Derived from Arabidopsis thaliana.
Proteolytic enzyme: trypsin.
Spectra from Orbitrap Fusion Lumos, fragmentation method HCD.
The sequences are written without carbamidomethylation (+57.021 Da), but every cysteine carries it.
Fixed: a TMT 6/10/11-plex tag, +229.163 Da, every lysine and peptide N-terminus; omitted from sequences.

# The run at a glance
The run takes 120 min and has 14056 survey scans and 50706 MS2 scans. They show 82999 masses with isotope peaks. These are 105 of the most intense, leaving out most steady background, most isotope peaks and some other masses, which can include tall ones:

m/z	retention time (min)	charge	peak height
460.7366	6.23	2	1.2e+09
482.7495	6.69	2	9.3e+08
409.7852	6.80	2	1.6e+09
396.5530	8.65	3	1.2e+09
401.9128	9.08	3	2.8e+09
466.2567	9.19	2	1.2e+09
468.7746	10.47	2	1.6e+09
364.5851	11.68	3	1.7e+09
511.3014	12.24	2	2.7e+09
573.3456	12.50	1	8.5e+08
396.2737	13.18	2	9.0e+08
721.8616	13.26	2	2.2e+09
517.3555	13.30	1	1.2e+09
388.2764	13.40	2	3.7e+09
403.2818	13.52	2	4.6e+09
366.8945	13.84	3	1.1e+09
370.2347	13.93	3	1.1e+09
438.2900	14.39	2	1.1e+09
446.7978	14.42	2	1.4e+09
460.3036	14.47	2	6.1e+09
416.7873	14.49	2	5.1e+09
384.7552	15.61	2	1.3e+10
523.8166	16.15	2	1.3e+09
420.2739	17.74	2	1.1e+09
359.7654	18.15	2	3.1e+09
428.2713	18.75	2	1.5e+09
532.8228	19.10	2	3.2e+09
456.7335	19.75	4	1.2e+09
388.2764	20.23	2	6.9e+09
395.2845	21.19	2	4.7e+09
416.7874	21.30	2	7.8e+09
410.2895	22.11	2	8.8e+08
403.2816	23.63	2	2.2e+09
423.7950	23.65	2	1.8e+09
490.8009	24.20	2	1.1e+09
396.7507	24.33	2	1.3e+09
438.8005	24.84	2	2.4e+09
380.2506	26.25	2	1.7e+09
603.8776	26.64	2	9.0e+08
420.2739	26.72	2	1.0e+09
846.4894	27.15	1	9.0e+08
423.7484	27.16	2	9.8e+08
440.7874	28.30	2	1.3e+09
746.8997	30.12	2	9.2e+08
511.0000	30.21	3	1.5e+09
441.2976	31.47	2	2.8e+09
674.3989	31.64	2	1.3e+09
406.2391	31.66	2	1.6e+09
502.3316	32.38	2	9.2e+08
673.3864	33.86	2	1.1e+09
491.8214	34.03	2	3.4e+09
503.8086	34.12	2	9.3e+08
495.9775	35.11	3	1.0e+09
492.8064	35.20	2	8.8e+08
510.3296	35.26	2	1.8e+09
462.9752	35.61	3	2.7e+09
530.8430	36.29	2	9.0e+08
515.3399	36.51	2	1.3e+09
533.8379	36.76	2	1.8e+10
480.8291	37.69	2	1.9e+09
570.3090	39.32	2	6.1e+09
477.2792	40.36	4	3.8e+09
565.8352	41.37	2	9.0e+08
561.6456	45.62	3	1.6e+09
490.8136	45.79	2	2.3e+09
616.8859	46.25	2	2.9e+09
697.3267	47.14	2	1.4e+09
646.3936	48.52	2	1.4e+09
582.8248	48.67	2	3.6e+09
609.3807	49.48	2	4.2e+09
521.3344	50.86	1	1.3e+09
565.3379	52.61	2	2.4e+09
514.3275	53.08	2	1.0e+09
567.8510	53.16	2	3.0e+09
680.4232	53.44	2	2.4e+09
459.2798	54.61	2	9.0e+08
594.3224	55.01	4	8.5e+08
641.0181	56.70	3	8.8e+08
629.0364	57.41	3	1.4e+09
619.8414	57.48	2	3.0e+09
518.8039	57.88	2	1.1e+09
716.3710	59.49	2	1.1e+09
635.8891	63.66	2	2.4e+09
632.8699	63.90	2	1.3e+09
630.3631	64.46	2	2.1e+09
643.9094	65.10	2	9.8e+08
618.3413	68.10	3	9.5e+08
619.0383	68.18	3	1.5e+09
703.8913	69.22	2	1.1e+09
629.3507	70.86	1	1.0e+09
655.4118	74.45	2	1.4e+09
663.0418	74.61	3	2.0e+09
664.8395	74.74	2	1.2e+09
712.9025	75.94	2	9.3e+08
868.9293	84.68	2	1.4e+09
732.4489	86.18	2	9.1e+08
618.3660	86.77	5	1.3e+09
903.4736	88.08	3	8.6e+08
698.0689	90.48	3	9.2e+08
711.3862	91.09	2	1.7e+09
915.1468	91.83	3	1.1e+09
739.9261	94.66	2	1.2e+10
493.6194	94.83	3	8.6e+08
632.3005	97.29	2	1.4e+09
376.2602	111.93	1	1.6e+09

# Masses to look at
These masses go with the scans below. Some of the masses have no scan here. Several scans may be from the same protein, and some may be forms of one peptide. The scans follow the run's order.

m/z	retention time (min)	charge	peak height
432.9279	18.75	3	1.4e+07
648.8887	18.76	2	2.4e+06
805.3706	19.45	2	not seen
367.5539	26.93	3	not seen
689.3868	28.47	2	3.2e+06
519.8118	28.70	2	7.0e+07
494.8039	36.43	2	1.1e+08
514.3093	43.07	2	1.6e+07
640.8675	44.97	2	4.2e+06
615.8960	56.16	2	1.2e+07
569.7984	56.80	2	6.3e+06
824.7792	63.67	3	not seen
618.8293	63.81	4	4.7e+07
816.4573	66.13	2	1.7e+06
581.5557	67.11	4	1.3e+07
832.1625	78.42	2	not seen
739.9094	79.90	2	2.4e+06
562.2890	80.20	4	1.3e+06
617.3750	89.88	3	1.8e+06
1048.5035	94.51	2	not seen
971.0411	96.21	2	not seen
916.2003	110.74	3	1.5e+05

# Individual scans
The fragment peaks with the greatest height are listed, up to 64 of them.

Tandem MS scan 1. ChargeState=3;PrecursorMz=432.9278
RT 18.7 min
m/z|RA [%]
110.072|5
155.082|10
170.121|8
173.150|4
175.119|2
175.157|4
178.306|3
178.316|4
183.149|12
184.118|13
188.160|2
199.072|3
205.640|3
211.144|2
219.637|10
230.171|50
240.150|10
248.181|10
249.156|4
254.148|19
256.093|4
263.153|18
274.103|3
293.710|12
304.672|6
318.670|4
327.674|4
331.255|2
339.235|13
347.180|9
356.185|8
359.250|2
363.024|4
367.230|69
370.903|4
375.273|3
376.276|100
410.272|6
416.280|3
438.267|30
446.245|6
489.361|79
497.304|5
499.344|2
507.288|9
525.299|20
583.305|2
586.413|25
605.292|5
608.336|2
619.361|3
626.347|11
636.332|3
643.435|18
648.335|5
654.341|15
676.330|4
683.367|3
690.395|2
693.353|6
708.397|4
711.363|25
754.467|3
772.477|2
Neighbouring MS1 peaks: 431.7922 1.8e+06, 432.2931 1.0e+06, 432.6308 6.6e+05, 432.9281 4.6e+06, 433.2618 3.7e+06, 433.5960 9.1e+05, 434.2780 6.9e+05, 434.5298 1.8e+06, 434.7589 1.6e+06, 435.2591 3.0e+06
Peak annotations: 376.276 (y1) | 489.361 (y2) | 586.413 (y3) | 293.710 (y3^2+) | 643.435 (y4) | 772.477 (y5) | 367.230 (b1) | 184.118 (b1^2+) | 438.267 (b2) | 219.637 (b2^2+) | 525.299 (b3) | 263.153 (b3^2+) | 654.341 (b4) | 327.674 (b4^2+) | 711.363 (b5) | 356.185 (b5^2+) | 359.250 (y1-NH3) | 754.467 (y5-H2O) | 507.288 (b3-H2O) | 254.148 (b3-H2O^2+) | 636.332 (b4-H2O) | 318.670 (b4-H2O^2+) | 693.353 (b5-H2O) | 347.180 (b5-H2O^2+) | 339.235 (a1) | 410.272 (a2) | 497.304 (a3) | 626.347 (a4) | 683.367 (a5) | 155.082 (internal GP) | 183.149 (internal PL-CO) | 211.144 (internal PL) | 256.093 (internal SEG-H2O) | 274.103 (internal SEG) | 110.072 (immonium H) | 230.171 (tag ion)
Candidate sequences:
#1 HASEGPLK (high, 99%)
Protein: Glyceraldehyde-3-phosphate dehydrogenase GAPCP1, chloroplastic (GAPCP1, Q9SAJ6)

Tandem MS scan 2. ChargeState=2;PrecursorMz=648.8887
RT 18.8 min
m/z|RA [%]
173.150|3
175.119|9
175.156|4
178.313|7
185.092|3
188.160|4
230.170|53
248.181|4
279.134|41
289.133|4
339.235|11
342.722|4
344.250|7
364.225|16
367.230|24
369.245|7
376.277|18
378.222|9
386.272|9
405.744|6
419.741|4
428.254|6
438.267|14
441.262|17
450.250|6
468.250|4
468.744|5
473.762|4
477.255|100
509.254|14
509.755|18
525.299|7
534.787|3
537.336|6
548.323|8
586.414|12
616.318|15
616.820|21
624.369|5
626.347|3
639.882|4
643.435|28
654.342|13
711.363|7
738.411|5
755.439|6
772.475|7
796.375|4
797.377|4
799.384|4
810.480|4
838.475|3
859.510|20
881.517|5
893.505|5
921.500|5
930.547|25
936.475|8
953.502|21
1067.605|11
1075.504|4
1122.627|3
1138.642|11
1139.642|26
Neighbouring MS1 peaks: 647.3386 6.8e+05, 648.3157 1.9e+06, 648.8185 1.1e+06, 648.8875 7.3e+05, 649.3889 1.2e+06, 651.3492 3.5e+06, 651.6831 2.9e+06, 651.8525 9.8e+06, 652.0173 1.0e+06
Same neutral mass as scan 1, in a different charge state and at about the same time. The peaks in common include scan 1's b2, b3, b4, b5, y1, y3, y4 and y5.
Peak annotations: 376.277 (y1) | 586.414 (y3) | 643.435 (y4) | 772.475 (y5) | 859.510 (y6) | 930.547 (y7) | 367.230 (b1) | 438.267 (b2) | 525.299 (b3) | 654.342 (b4) | 711.363 (b5) | 921.500 (b7) | 339.235 (a1) | 626.347 (a4) | 893.505 (a7) | 639.882 (p-H2O^2+) | 230.170 (tag ion)
Candidate sequences:
#1 HASEGPLK (high, 99%)
Protein: Glyceraldehyde-3-phosphate dehydrogenase GAPCP1, chloroplastic (GAPCP1, Q9SAJ6)

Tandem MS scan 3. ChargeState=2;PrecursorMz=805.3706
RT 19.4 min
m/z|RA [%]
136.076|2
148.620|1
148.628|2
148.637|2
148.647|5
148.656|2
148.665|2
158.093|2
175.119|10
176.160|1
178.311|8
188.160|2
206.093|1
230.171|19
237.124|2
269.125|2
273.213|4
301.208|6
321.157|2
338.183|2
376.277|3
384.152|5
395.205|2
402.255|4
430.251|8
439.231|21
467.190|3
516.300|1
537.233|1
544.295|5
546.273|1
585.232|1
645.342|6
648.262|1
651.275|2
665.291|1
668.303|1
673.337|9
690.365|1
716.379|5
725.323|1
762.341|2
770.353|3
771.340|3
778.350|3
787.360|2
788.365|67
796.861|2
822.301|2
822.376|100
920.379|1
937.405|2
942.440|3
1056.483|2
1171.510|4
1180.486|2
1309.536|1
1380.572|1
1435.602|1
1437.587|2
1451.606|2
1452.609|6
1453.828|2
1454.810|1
Peak annotations: 175.119 (y1) | 338.183 (y2) | 439.231 (y3) | 668.303 (y5) | 725.323 (y6) | 822.376 (y7) | 937.405 (y8) | 1180.486 (y10) | 1309.536 (y11) | 301.208 (b1) | 430.251 (b2) | 544.295 (b3) | 673.337 (b4) | 788.365 (b5) | 942.440 (b7) | 1056.483 (b8) | 1171.510 (b9) | 158.093 (y1-NH3) | 321.157 (y2-NH3) | 537.233 (y4-NH3) | 651.275 (y5-NH3) | 920.379 (y8-NH3) | 770.353 (b5-H2O) | 771.340 (b5-NH3) | 273.213 (a1) | 402.255 (a2) | 516.300 (a3) | 645.342 (a4) | 796.861 (p-NH3^2+) | 269.125 (internal PGN) | 384.152 (internal DPGN) | 648.262 (internal PGNDTY) | 136.076 (immonium Y) | 230.171 (tag ion)
Candidate sequences:
#1 AENEDPGNDTYR (high, 99%)
Protein: Mitochondrial import receptor subunit TOM20-2 (TOM20-2, P82873)

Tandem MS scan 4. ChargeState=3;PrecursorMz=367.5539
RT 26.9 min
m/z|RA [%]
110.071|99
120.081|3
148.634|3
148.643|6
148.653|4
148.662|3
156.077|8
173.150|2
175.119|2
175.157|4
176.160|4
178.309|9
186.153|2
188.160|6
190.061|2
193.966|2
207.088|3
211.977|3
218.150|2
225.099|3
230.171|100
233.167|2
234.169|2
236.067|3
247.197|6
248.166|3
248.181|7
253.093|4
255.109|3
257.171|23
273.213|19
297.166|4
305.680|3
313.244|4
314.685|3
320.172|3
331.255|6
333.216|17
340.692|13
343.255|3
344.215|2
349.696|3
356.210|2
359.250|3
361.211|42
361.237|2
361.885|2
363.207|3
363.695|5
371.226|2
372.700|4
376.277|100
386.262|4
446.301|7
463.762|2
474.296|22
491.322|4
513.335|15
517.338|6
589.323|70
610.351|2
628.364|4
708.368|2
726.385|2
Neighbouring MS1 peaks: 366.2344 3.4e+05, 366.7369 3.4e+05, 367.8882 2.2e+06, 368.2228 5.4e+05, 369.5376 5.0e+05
Peak annotations: no ion series assigned
Candidate sequences: no confident match

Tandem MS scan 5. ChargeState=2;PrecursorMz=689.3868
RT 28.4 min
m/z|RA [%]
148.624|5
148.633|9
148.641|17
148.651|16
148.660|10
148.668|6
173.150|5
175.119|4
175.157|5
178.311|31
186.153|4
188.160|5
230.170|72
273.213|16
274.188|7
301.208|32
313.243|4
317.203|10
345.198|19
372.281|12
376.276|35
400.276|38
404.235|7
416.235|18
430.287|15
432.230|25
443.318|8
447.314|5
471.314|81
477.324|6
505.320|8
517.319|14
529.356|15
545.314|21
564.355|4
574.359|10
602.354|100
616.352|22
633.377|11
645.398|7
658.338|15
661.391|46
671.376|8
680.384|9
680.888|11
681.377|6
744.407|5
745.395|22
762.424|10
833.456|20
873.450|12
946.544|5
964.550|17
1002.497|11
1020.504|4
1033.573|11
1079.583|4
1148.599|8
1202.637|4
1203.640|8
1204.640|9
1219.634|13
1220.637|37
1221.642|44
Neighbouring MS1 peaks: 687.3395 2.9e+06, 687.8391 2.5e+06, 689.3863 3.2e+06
Peak annotations: 376.276 (y1) | 505.320 (y2) | 633.377 (y3) | 762.424 (y4) | 833.456 (y5) | 946.544 (y6) | 1033.573 (y7) | 345.198 (b1) | 432.230 (b2) | 545.314 (b3) | 616.352 (b4) | 745.395 (b5) | 873.450 (b6) | 1002.497 (b7) | 744.407 (y4-H2O) | 317.203 (a1) | 404.235 (a2) | 517.319 (a3) | 680.384 (p-H2O^2+) | 230.170 (tag ion) | 680.888 (p-H2O^2+ M+1)
Candidate sequences:
#1 DSIAEQEK (high, 99%)
Protein: 3'(2'),5'-bisphosphate nucleotidase 1 (SAL1, Q42546)

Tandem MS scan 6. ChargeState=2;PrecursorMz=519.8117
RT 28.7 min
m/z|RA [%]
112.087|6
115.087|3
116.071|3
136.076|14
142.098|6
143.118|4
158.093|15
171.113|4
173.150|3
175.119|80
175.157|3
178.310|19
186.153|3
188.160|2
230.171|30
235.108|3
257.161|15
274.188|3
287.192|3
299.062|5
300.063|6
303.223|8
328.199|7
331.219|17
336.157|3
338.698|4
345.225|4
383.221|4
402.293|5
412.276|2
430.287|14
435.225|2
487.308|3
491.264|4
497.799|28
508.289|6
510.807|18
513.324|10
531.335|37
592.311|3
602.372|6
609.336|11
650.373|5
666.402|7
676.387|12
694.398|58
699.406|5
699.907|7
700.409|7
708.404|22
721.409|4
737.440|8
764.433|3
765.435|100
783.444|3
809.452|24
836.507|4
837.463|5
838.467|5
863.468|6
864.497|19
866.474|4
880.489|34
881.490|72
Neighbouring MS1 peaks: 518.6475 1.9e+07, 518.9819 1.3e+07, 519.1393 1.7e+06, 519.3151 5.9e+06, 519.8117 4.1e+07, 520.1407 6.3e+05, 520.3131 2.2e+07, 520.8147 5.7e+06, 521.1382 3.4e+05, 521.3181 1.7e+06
Peak annotations: 175.119 (y1) | 274.188 (y2) | 345.225 (y3) | 508.289 (y4) | 609.336 (y5) | 708.404 (y6) | 331.219 (b1) | 430.287 (b2) | 531.335 (b3) | 694.398 (b4) | 765.435 (b5) | 864.497 (b6) | 158.093 (y1-NH3) | 257.161 (y2-NH3) | 328.199 (y3-NH3) | 491.264 (y4-NH3) | 592.311 (y5-NH3) | 412.276 (b2-H2O) | 513.324 (b3-H2O) | 676.387 (b4-H2O) | 303.223 (a1) | 402.293 (a2) | 666.402 (a4) | 737.440 (a5) | 836.507 (a6) | 510.807 (p-H2O^2+) | 143.118 (internal AV-CO) | 171.113 (internal AV) | 235.108 (internal YA) | 336.157 (internal TYA) | 435.225 (internal VTYA) | 112.087 (immonium R-NH3) | 136.076 (immonium Y) | 230.171 (tag ion)
Candidate sequences:
#1 TVTYAVR (high, 99%)
Protein: Protein SRC2 homolog (SRC2, O04023)

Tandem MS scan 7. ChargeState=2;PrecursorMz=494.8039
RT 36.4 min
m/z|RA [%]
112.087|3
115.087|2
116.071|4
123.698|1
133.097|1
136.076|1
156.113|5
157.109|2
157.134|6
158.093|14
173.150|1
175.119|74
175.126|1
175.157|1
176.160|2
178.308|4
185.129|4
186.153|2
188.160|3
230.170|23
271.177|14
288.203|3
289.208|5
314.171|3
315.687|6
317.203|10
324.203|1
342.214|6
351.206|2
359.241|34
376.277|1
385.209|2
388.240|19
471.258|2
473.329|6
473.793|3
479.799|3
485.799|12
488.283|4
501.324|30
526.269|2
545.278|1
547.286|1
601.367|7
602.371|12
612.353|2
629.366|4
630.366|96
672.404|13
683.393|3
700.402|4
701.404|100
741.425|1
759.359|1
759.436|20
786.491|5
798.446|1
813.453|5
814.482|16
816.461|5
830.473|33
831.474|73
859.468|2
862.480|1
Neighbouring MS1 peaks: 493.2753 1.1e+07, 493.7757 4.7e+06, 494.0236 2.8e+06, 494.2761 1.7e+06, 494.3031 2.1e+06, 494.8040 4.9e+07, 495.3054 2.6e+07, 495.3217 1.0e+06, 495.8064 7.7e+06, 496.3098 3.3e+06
Peak annotations: 175.119 (y1) | 288.203 (y2) | 359.241 (y3) | 488.283 (y4) | 601.367 (y5) | 672.404 (y6) | 317.203 (b1) | 388.240 (b2) | 501.324 (b3) | 630.366 (b4) | 701.404 (b5) | 814.482 (b6) | 157.109 (y1-H2O) | 158.093 (y1-NH3) | 271.177 (y2-NH3) | 342.214 (y3-NH3) | 471.258 (y4-NH3) | 612.353 (b4-H2O) | 683.393 (b5-H2O) | 289.208 (a1) | 473.329 (a3) | 602.371 (a4) | 786.491 (a6) | 485.799 (p-H2O^2+) | 157.134 (internal AL-CO) | 185.129 (internal AL) | 314.171 (internal ALE) | 385.209 (internal ALEA) | 112.087 (immonium R-NH3) | 230.170 (tag ion)
Candidate sequences:
#1 SALEALR (low, 50%)
#2 SALEAIR (low, 50%)
Protein: Ubiquitin-like-specific protease ESD4 (ESD4, Q94F30) (or a close relative)

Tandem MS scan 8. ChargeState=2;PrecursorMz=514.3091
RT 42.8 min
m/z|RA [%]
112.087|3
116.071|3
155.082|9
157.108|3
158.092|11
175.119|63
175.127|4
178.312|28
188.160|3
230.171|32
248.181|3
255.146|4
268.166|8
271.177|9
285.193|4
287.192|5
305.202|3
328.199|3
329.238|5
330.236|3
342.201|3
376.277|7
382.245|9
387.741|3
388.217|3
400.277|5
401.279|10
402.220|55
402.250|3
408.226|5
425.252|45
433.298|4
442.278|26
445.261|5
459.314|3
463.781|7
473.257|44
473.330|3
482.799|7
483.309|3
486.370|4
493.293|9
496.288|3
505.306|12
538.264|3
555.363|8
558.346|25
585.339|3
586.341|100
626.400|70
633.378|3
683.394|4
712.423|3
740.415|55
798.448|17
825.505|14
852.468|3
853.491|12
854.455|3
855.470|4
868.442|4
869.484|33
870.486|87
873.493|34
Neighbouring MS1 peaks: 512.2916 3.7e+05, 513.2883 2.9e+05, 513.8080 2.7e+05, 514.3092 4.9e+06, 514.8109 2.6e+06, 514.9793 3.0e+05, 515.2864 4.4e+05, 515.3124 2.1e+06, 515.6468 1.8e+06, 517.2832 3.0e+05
Peak annotations: 175.119 (y1) | 442.278 (y4) | 555.363 (y5) | 626.400 (y6) | 287.192 (b1) | 402.220 (b2) | 473.257 (b3) | 586.341 (b4) | 683.394 (b5) | 740.415 (b6) | 157.108 (y1-H2O) | 158.092 (y1-NH3) | 271.177 (y2-NH3) | 328.199 (y3-NH3) | 425.252 (y4-NH3) | 445.261 (a3) | 558.346 (a4) | 712.423 (a6) | 505.306 (p-H2O^2+) | 155.082 (internal PG) | 268.166 (internal LPG) | 112.087 (immonium R-NH3) | 230.171 (tag ion)
Candidate sequences:
#1 GDALPGLR (high, 99%)
Protein: 24-methylenesterol C-methyltransferase 2 (SMT2, Q39227) (or a close relative)

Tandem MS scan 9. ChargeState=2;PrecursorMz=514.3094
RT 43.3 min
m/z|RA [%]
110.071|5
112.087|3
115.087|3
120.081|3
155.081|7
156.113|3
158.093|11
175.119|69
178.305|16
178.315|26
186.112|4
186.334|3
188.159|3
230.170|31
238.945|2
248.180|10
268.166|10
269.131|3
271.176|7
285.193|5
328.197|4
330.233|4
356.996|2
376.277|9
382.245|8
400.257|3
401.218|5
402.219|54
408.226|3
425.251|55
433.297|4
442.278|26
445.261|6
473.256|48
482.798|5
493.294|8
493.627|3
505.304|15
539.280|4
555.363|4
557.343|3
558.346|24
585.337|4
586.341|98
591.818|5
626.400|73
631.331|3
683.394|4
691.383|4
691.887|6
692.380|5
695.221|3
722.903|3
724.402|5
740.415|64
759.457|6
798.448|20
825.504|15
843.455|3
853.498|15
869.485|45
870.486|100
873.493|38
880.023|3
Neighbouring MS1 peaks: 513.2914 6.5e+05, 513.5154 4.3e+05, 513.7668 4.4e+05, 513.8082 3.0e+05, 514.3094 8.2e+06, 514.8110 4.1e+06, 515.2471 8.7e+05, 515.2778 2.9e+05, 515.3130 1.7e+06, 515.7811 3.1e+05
Same precursor as scan 8. Shared peaks include scan 8's b3, b4, b5, b6, y1, y4, y5 and y6.
Peak annotations: 175.119 (y1) | 442.278 (y4) | 555.363 (y5) | 626.400 (y6) | 402.219 (b2) | 473.256 (b3) | 586.341 (b4) | 683.394 (b5) | 740.415 (b6) | 853.498 (b7) | 158.093 (y1-NH3) | 271.176 (y2-NH3) | 328.197 (y3-NH3) | 425.251 (y4-NH3) | 724.402 (y7-NH3) | 445.261 (a3) | 558.346 (a4) | 825.504 (a7) | 505.304 (p-H2O^2+) | 155.081 (internal PG) | 268.166 (internal LPG) | 112.087 (immonium R-NH3) | 230.170 (tag ion)
Candidate sequences:
#1 GDALPGLR (high, 99%)
Protein: 24-methylenesterol C-methyltransferase 2 (SMT2, Q39227) (or a close relative)

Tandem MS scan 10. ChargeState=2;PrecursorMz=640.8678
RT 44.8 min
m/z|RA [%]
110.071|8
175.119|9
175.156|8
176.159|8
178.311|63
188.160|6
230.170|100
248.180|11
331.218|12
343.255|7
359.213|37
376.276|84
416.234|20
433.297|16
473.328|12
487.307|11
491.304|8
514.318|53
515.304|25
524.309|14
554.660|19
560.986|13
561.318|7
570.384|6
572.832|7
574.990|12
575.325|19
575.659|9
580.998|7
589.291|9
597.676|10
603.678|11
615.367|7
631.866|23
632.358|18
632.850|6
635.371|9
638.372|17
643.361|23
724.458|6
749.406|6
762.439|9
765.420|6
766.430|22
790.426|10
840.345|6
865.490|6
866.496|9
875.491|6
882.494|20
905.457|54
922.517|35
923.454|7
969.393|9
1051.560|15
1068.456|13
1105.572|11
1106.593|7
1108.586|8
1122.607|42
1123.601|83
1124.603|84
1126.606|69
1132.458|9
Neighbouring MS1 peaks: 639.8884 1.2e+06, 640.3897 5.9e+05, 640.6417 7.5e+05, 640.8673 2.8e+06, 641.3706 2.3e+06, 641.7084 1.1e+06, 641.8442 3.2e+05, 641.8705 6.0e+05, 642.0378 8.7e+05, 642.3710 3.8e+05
Peak annotations: 376.276 (y1) | 491.304 (y2) | 638.372 (y3) | 766.430 (y4) | 865.490 (y5) | 922.517 (y6) | 359.213 (b1) | 416.234 (b2) | 515.304 (b3) | 643.361 (b4) | 790.426 (b5) | 905.457 (b6) | 749.406 (y4-NH3) | 331.218 (a1) | 487.307 (a3) | 615.367 (a4) | 762.439 (a5) | 631.866 (p-H2O^2+) | 632.358 (p-NH3^2+) | 230.170 (tag ion)
Candidate sequences:
#1 EGVQFDK (high, 99%)
Protein: NAD(P)-binding Rossmann-fold superfamily protein (At4g11410, A0A654FN91)

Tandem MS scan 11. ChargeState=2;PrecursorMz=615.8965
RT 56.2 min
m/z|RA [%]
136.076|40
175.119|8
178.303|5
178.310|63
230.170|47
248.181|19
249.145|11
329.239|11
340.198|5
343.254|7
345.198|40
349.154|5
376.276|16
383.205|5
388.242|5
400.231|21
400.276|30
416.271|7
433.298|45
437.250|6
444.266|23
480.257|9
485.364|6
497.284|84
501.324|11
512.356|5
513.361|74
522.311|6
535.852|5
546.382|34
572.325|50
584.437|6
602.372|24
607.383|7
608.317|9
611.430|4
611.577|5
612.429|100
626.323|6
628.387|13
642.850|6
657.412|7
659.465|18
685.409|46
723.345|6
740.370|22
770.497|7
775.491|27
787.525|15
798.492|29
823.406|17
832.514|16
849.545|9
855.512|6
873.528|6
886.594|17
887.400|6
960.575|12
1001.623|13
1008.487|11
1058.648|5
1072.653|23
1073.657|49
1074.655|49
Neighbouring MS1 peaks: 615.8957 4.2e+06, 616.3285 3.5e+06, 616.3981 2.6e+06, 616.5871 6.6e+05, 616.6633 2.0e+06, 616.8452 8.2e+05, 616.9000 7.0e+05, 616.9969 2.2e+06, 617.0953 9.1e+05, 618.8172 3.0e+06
Peak annotations: 376.276 (y1) | 433.298 (y2) | 546.382 (y3) | 659.465 (y4) | 787.525 (y5) | 886.594 (y6) | 345.198 (b1) | 444.266 (b2) | 572.325 (b3) | 685.409 (b4) | 798.492 (b5) | 855.512 (b6) | 770.497 (y5-NH3) | 416.271 (a2) | 657.412 (a4) | 607.383 (p-NH3^2+) | 230.170 (tag ion)
Candidate sequences:
#1 DVQLIGK (high, 99%)
Protein: Protein SRC2 homolog (SRC2, O04023)
Another precursor seems to contribute: VALVYGQM(ox)NEPPGAR/3 at m/z 616.33, with 175.119 (y1) | 400.231 (y4) | 400.276 (b2) | 497.284 (y5) | 513.361 (b3) | 612.429 (b4) | 626.323 (y6) | 740.370 (y7) | 775.491 (b5) | 832.514 (b6) | 887.400 (y8) | 960.575 (b7)

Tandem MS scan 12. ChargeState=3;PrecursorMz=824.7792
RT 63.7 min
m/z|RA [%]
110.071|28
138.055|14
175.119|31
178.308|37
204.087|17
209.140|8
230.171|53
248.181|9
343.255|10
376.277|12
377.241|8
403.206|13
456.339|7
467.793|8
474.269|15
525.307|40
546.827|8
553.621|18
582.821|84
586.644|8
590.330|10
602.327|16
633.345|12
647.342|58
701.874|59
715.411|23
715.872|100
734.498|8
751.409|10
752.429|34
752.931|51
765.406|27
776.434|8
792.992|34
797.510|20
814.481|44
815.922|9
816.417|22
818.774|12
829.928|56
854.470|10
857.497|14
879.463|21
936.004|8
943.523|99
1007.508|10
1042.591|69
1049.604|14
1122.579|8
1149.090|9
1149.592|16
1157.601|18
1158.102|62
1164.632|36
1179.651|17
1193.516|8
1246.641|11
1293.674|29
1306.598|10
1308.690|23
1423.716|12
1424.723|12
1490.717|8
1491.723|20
Peak annotations: 175.119 (y1) | 474.269 (y4) | 602.327 (y5) | 715.411 (y6) | 814.481 (y7) | 943.523 (y8) | 1042.591 (y9) | 1179.651 (y10) | 590.330 (y10^2+) | 1308.690 (y11) | 1423.716 (y12) | 377.241 (b1) | 734.498 (b2) | 467.793 (b4^2+) | 1049.604 (b5) | 525.307 (b5^2+) | 1164.632 (b6) | 582.821 (b6^2+) | 1293.674 (b7) | 647.342 (b7^2+) | 715.872 (b8^2+) | 765.406 (b9^2+) | 829.928 (b10^2+) | 879.463 (b11^2+) | 936.004 (b12^2+) | 818.774 (p-H2O^3+) | 110.071 (immonium H) | 230.171 (tag ion) | 1424.723 (y12 M+1)
Candidate sequences:
#1 FKAEDDEHVEVIQGIER (high, 99%)
Protein: 24-methylenesterol C-methyltransferase 2 (SMT2, Q39227)

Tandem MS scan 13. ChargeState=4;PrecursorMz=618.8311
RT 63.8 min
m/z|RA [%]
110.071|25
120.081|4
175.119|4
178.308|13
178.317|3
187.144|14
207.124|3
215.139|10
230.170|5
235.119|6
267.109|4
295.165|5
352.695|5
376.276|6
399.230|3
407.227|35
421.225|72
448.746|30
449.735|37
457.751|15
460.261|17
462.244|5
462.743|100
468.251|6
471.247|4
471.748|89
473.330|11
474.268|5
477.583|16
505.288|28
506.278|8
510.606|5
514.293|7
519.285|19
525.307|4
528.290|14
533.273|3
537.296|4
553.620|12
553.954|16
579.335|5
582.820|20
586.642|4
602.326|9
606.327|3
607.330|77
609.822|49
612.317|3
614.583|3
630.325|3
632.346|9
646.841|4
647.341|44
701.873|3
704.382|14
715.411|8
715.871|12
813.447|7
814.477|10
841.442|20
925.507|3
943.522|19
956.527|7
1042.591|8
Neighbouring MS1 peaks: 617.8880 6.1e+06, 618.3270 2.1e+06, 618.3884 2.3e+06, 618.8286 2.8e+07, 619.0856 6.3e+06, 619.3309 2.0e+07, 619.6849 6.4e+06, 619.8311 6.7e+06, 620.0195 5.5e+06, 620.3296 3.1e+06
Same neutral mass as scan 12, in a different charge state and at about the same time. Recurring here: that scan's b8^2+, y1, y4, y5, y6, y7, y8 and y9.
Peak annotations: 175.119 (y1) | 474.268 (y4) | 602.326 (y5) | 715.411 (y6) | 814.477 (y7) | 943.522 (y8) | 1042.591 (y9) | 525.307 (b5^2+) | 582.820 (b6^2+) | 647.341 (b7^2+) | 715.871 (b8^2+) | 477.583 (b8^3+) | 510.606 (b9^3+) | 553.620 (b10^3+) | 586.642 (b11^3+) | 925.507 (y8-H2O) | 614.583 (p-NH3^4+) | 110.071 (immonium H) | 120.081 (immonium F) | 230.170 (tag ion) | 553.954 (b10^3+ M+1)
Candidate sequences:
#1 FKAEDDEHVEVIQGIER (fairly high, 90%)
Protein: 24-methylenesterol C-methyltransferase 2 (SMT2, Q39227)

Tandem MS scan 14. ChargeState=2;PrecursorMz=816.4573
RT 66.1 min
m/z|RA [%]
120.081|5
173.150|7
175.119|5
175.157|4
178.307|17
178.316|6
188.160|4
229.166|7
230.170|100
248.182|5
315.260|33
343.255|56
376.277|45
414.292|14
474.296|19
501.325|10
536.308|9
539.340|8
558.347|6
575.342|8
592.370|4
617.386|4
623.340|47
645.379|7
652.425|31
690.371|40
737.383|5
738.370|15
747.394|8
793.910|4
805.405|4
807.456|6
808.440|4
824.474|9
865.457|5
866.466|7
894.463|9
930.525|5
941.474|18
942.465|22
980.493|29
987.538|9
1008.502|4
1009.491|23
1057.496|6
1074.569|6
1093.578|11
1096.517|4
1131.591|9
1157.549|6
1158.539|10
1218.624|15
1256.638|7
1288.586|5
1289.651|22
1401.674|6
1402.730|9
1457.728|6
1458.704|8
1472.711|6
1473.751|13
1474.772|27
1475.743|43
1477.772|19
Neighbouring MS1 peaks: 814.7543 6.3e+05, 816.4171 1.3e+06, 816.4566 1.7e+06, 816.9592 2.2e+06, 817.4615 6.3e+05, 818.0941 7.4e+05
Peak annotations: 376.277 (y1) | 539.340 (y2) | 652.425 (y3) | 824.474 (y5) | 987.538 (y6) | 1074.569 (y7) | 1131.591 (y8) | 1218.624 (y9) | 1289.651 (y10) | 343.255 (b1) | 414.292 (b2) | 501.325 (b3) | 558.347 (b4) | 645.379 (b5) | 808.440 (b6) | 865.457 (b7) | 980.493 (b8) | 1093.578 (b9) | 1256.638 (b10) | 315.260 (a1) | 617.386 (a5) | 807.456 (p-H2O^2+) | 230.170 (tag ion)
Candidate sequences:
#1 IASGSYGDLYK (high, 99%)
Protein: Serine/threonine-protein kinase STY46 (STY46, F4JTP5)
Another precursor seems to contribute: LMTDGFNSCK/2 at m/z 815.92, with 474.296 (b2) | 536.308 (y2) | 575.342 (b3) | 623.340 (y3) | 690.371 (b4) | 737.383 (y4) | 747.394 (b5) | 894.463 (b6) | 941.474 (y6) | 1008.502 (b7) | 1157.549 (y8) | 1288.586 (y9)

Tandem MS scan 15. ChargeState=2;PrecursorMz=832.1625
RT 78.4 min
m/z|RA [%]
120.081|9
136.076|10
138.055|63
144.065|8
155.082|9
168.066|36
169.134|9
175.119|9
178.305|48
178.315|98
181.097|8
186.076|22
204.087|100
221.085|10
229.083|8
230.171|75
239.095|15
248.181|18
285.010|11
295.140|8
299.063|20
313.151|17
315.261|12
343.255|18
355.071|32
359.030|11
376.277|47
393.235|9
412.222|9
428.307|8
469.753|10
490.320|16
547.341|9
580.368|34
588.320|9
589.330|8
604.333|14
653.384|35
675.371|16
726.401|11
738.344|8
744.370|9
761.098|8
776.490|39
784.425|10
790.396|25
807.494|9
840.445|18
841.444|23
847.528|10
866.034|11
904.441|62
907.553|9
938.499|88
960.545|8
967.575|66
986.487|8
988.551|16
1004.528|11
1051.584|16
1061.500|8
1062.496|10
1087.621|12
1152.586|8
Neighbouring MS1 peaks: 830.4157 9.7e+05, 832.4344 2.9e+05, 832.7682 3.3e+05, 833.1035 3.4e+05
Peak annotations: no ion series assigned
Candidate sequences: no reliable match

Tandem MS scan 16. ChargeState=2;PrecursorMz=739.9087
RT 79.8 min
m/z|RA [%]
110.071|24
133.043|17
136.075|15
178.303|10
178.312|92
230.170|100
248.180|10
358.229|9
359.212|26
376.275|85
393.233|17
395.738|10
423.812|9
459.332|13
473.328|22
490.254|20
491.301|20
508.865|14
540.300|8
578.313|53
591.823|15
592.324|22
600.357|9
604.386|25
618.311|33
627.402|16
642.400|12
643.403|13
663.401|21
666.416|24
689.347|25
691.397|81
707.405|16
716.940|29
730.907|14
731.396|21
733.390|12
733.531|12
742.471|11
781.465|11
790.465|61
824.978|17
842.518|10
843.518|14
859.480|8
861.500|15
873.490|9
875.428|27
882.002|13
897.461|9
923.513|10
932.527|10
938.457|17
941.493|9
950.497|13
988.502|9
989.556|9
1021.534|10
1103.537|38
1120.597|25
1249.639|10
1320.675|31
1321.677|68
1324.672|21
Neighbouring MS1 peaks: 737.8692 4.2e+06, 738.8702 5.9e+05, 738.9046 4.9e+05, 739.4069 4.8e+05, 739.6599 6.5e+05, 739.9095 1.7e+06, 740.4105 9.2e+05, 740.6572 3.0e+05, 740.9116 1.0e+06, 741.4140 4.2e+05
Peak annotations: 376.275 (y1) | 491.301 (y2) | 604.386 (y3) | 790.465 (y4) | 395.738 (y4^2+) | 861.500 (y5) | 989.556 (y6) | 1120.597 (y7) | 359.212 (b1) | 490.254 (b2) | 618.311 (b3) | 689.347 (b4) | 875.428 (b5) | 988.502 (b6) | 1103.537 (b7) | 730.907 (p-H2O^2+) | 731.396 (p-NH3^2+) | 230.170 (tag ion)
Candidate sequences:
#1 EMQAWLDK (high, 99%)
Protein: E3 ubiquitin-protein ligase HOS1 (HOS1, Q84JU6)

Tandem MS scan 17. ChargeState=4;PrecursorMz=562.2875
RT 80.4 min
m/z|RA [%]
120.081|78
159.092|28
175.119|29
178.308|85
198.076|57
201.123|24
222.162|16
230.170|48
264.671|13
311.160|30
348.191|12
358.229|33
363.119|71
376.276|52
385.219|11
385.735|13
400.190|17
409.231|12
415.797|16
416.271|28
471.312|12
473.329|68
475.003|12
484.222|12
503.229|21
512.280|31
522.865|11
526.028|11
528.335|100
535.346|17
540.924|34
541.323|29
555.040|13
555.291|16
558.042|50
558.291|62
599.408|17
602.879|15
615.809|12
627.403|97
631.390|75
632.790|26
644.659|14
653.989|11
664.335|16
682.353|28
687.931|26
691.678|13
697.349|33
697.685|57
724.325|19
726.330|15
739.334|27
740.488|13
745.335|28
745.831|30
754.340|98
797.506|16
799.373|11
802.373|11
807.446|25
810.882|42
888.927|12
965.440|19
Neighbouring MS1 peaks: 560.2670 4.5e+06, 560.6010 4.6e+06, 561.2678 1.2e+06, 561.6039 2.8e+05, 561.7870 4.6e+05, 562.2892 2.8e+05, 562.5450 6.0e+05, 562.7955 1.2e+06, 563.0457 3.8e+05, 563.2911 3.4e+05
Peak annotations: no ion series assigned
Candidate sequences: no confident match

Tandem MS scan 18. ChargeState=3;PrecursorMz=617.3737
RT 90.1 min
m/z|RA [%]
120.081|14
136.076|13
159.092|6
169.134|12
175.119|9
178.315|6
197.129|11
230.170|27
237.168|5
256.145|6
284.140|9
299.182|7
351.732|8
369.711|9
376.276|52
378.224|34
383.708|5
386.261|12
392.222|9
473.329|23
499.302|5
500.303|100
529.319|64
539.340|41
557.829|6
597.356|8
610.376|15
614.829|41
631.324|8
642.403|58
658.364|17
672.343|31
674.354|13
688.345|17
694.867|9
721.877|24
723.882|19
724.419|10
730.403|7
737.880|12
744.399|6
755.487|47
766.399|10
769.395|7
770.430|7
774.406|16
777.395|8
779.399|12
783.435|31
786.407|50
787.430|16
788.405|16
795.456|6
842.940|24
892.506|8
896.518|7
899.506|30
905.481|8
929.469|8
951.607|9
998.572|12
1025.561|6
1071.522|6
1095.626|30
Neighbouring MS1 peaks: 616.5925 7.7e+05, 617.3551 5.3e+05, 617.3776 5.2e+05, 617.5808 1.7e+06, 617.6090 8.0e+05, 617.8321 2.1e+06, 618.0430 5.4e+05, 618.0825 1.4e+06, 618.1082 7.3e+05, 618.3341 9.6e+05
Peak annotations: 175.119 (y1) | 658.364 (y5) | 899.506 (y7) | 998.572 (y8) | 1095.626 (y9) | 529.319 (b3) | 642.403 (b4) | 755.487 (b5) | 951.607 (b7) | 769.395 (y6-NH3) | 230.170 (tag ion)
Candidate sequences:
#1 AIDILPVIQQQQVR (high, 99%)
Protein: E3 ubiquitin-protein ligase HOS1 (HOS1, Q84JU6)

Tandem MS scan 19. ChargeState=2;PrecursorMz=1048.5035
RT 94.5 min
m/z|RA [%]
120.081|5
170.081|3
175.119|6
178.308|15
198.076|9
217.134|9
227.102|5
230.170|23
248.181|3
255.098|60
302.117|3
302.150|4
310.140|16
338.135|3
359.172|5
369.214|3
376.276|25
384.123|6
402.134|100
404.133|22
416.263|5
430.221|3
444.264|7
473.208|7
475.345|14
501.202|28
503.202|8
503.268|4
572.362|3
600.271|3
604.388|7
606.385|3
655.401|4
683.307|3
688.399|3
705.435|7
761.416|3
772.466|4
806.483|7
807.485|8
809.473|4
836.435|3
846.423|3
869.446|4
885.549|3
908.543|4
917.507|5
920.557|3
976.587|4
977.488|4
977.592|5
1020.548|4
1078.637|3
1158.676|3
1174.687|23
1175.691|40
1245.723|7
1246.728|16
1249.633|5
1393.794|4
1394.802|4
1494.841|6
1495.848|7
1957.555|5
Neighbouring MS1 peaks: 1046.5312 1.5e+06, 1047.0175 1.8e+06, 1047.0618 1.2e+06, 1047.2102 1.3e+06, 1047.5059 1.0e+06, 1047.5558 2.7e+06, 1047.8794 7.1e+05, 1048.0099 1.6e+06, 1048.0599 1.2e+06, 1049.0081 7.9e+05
Peak annotations: no ion series assigned
Candidate sequences: no peptide assigned

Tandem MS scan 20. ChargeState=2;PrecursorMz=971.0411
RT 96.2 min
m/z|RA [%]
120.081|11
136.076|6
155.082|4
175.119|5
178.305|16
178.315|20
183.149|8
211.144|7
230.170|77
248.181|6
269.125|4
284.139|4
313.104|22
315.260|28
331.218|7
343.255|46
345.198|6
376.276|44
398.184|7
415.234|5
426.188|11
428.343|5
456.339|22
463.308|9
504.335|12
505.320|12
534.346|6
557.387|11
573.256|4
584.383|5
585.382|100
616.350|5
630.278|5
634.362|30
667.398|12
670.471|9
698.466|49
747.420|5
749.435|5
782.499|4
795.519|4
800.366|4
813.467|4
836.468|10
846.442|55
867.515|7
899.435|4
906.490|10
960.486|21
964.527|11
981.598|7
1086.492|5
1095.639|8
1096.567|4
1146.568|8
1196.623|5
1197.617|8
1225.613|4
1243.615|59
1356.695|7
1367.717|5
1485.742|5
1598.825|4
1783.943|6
Peak annotations: 376.276 (y1) | 505.320 (y2) | 634.362 (y3) | 846.442 (y5) | 960.486 (y6) | 1146.568 (y7) | 1243.615 (y8) | 1356.695 (y9) | 1485.742 (y10) | 1598.825 (y11) | 343.255 (b1) | 456.339 (b2) | 585.382 (b3) | 698.466 (b4) | 795.519 (b5) | 981.598 (b6) | 1095.639 (b7) | 616.350 (y3-H2O) | 1225.613 (y8-H2O) | 315.260 (a1) | 428.343 (a2) | 557.387 (a3) | 670.471 (a4) | 183.149 (internal LP-CO) | 211.144 (internal LP) | 284.139 (internal PW) | 398.184 (internal PWN) | 230.170 (tag ion)
Candidate sequences:
#1 IIELPWNPDEEK (high, 99%)
Protein: E3 ubiquitin-protein ligase HOS1 (HOS1, Q84JU6)

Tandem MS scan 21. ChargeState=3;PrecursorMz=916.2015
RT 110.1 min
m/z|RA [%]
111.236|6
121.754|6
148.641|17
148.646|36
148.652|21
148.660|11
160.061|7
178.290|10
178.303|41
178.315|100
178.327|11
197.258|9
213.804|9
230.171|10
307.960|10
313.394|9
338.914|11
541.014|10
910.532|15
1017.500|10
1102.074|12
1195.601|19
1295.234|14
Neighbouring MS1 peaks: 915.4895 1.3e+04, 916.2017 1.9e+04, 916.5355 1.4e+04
Peak annotations: no ion series assigned
Candidate sequences: not identified

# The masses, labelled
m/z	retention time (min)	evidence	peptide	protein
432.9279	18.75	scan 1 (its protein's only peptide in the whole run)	HASEGPLK	GAPCP1 (rests on one peptide)
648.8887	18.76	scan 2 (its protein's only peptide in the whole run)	HASEGPLK	GAPCP1 (rests on one peptide)
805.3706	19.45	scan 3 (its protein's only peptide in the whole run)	AENEDPGNDTYR	TOM20-2 (rests on one peptide)
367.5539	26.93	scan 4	no label	-
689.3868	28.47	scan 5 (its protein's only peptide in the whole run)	DSIAEQEK	SAL1 (rests on one peptide)
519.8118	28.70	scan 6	TVTYAVR	SRC2
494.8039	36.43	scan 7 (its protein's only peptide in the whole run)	SALEALR (I or L uncertain)	ESD4 (or a close relative) (rests on one peptide)
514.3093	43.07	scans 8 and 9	GDALPGLR	SMT2 (or a close relative)
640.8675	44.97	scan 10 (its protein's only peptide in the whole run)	EGVQFDK	NAD(P)-binding Rossmann-fold superfamily protein (A0A654FN91) (rests on one peptide)
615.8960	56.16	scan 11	DVQLIGK	SRC2
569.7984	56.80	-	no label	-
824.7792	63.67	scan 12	FKAEDDEHVEVIQGIER	SMT2
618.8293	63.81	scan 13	FKAEDDEHVEVIQGIER	SMT2
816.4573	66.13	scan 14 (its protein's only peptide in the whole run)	IASGSYGDLYK	STY46 (rests on one peptide)
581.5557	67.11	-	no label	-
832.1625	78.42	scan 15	no label	-
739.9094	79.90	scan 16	EMQAWLDK	HOS1
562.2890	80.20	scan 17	no label	-
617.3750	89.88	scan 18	AIDILPVIQQQQVR	HOS1
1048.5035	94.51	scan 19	no label	-
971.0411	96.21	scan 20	IIELPWNPDEEK	HOS1
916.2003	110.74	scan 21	no label	-

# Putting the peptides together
- Scans 6 and 11: 2 peptides of Protein SRC2 homolog (SRC2, O04023). These scans cover residues 18-24 and 112-118 of its 324 residues.
- Scans 8, 9, 12 and 13: 2 peptides of 24-methylenesterol C-methyltransferase 2 (SMT2, Q39227). These scans cover residues 235-259 of its 361 residues. 1 of the peptides could also come from a close relative.
- Scans 16, 18 and 20: 3 peptides of E3 ubiquitin-protein ligase HOS1 (HOS1, Q84JU6). These scans cover residues 212-219, 576-587 and 664-677 of its 927 residues.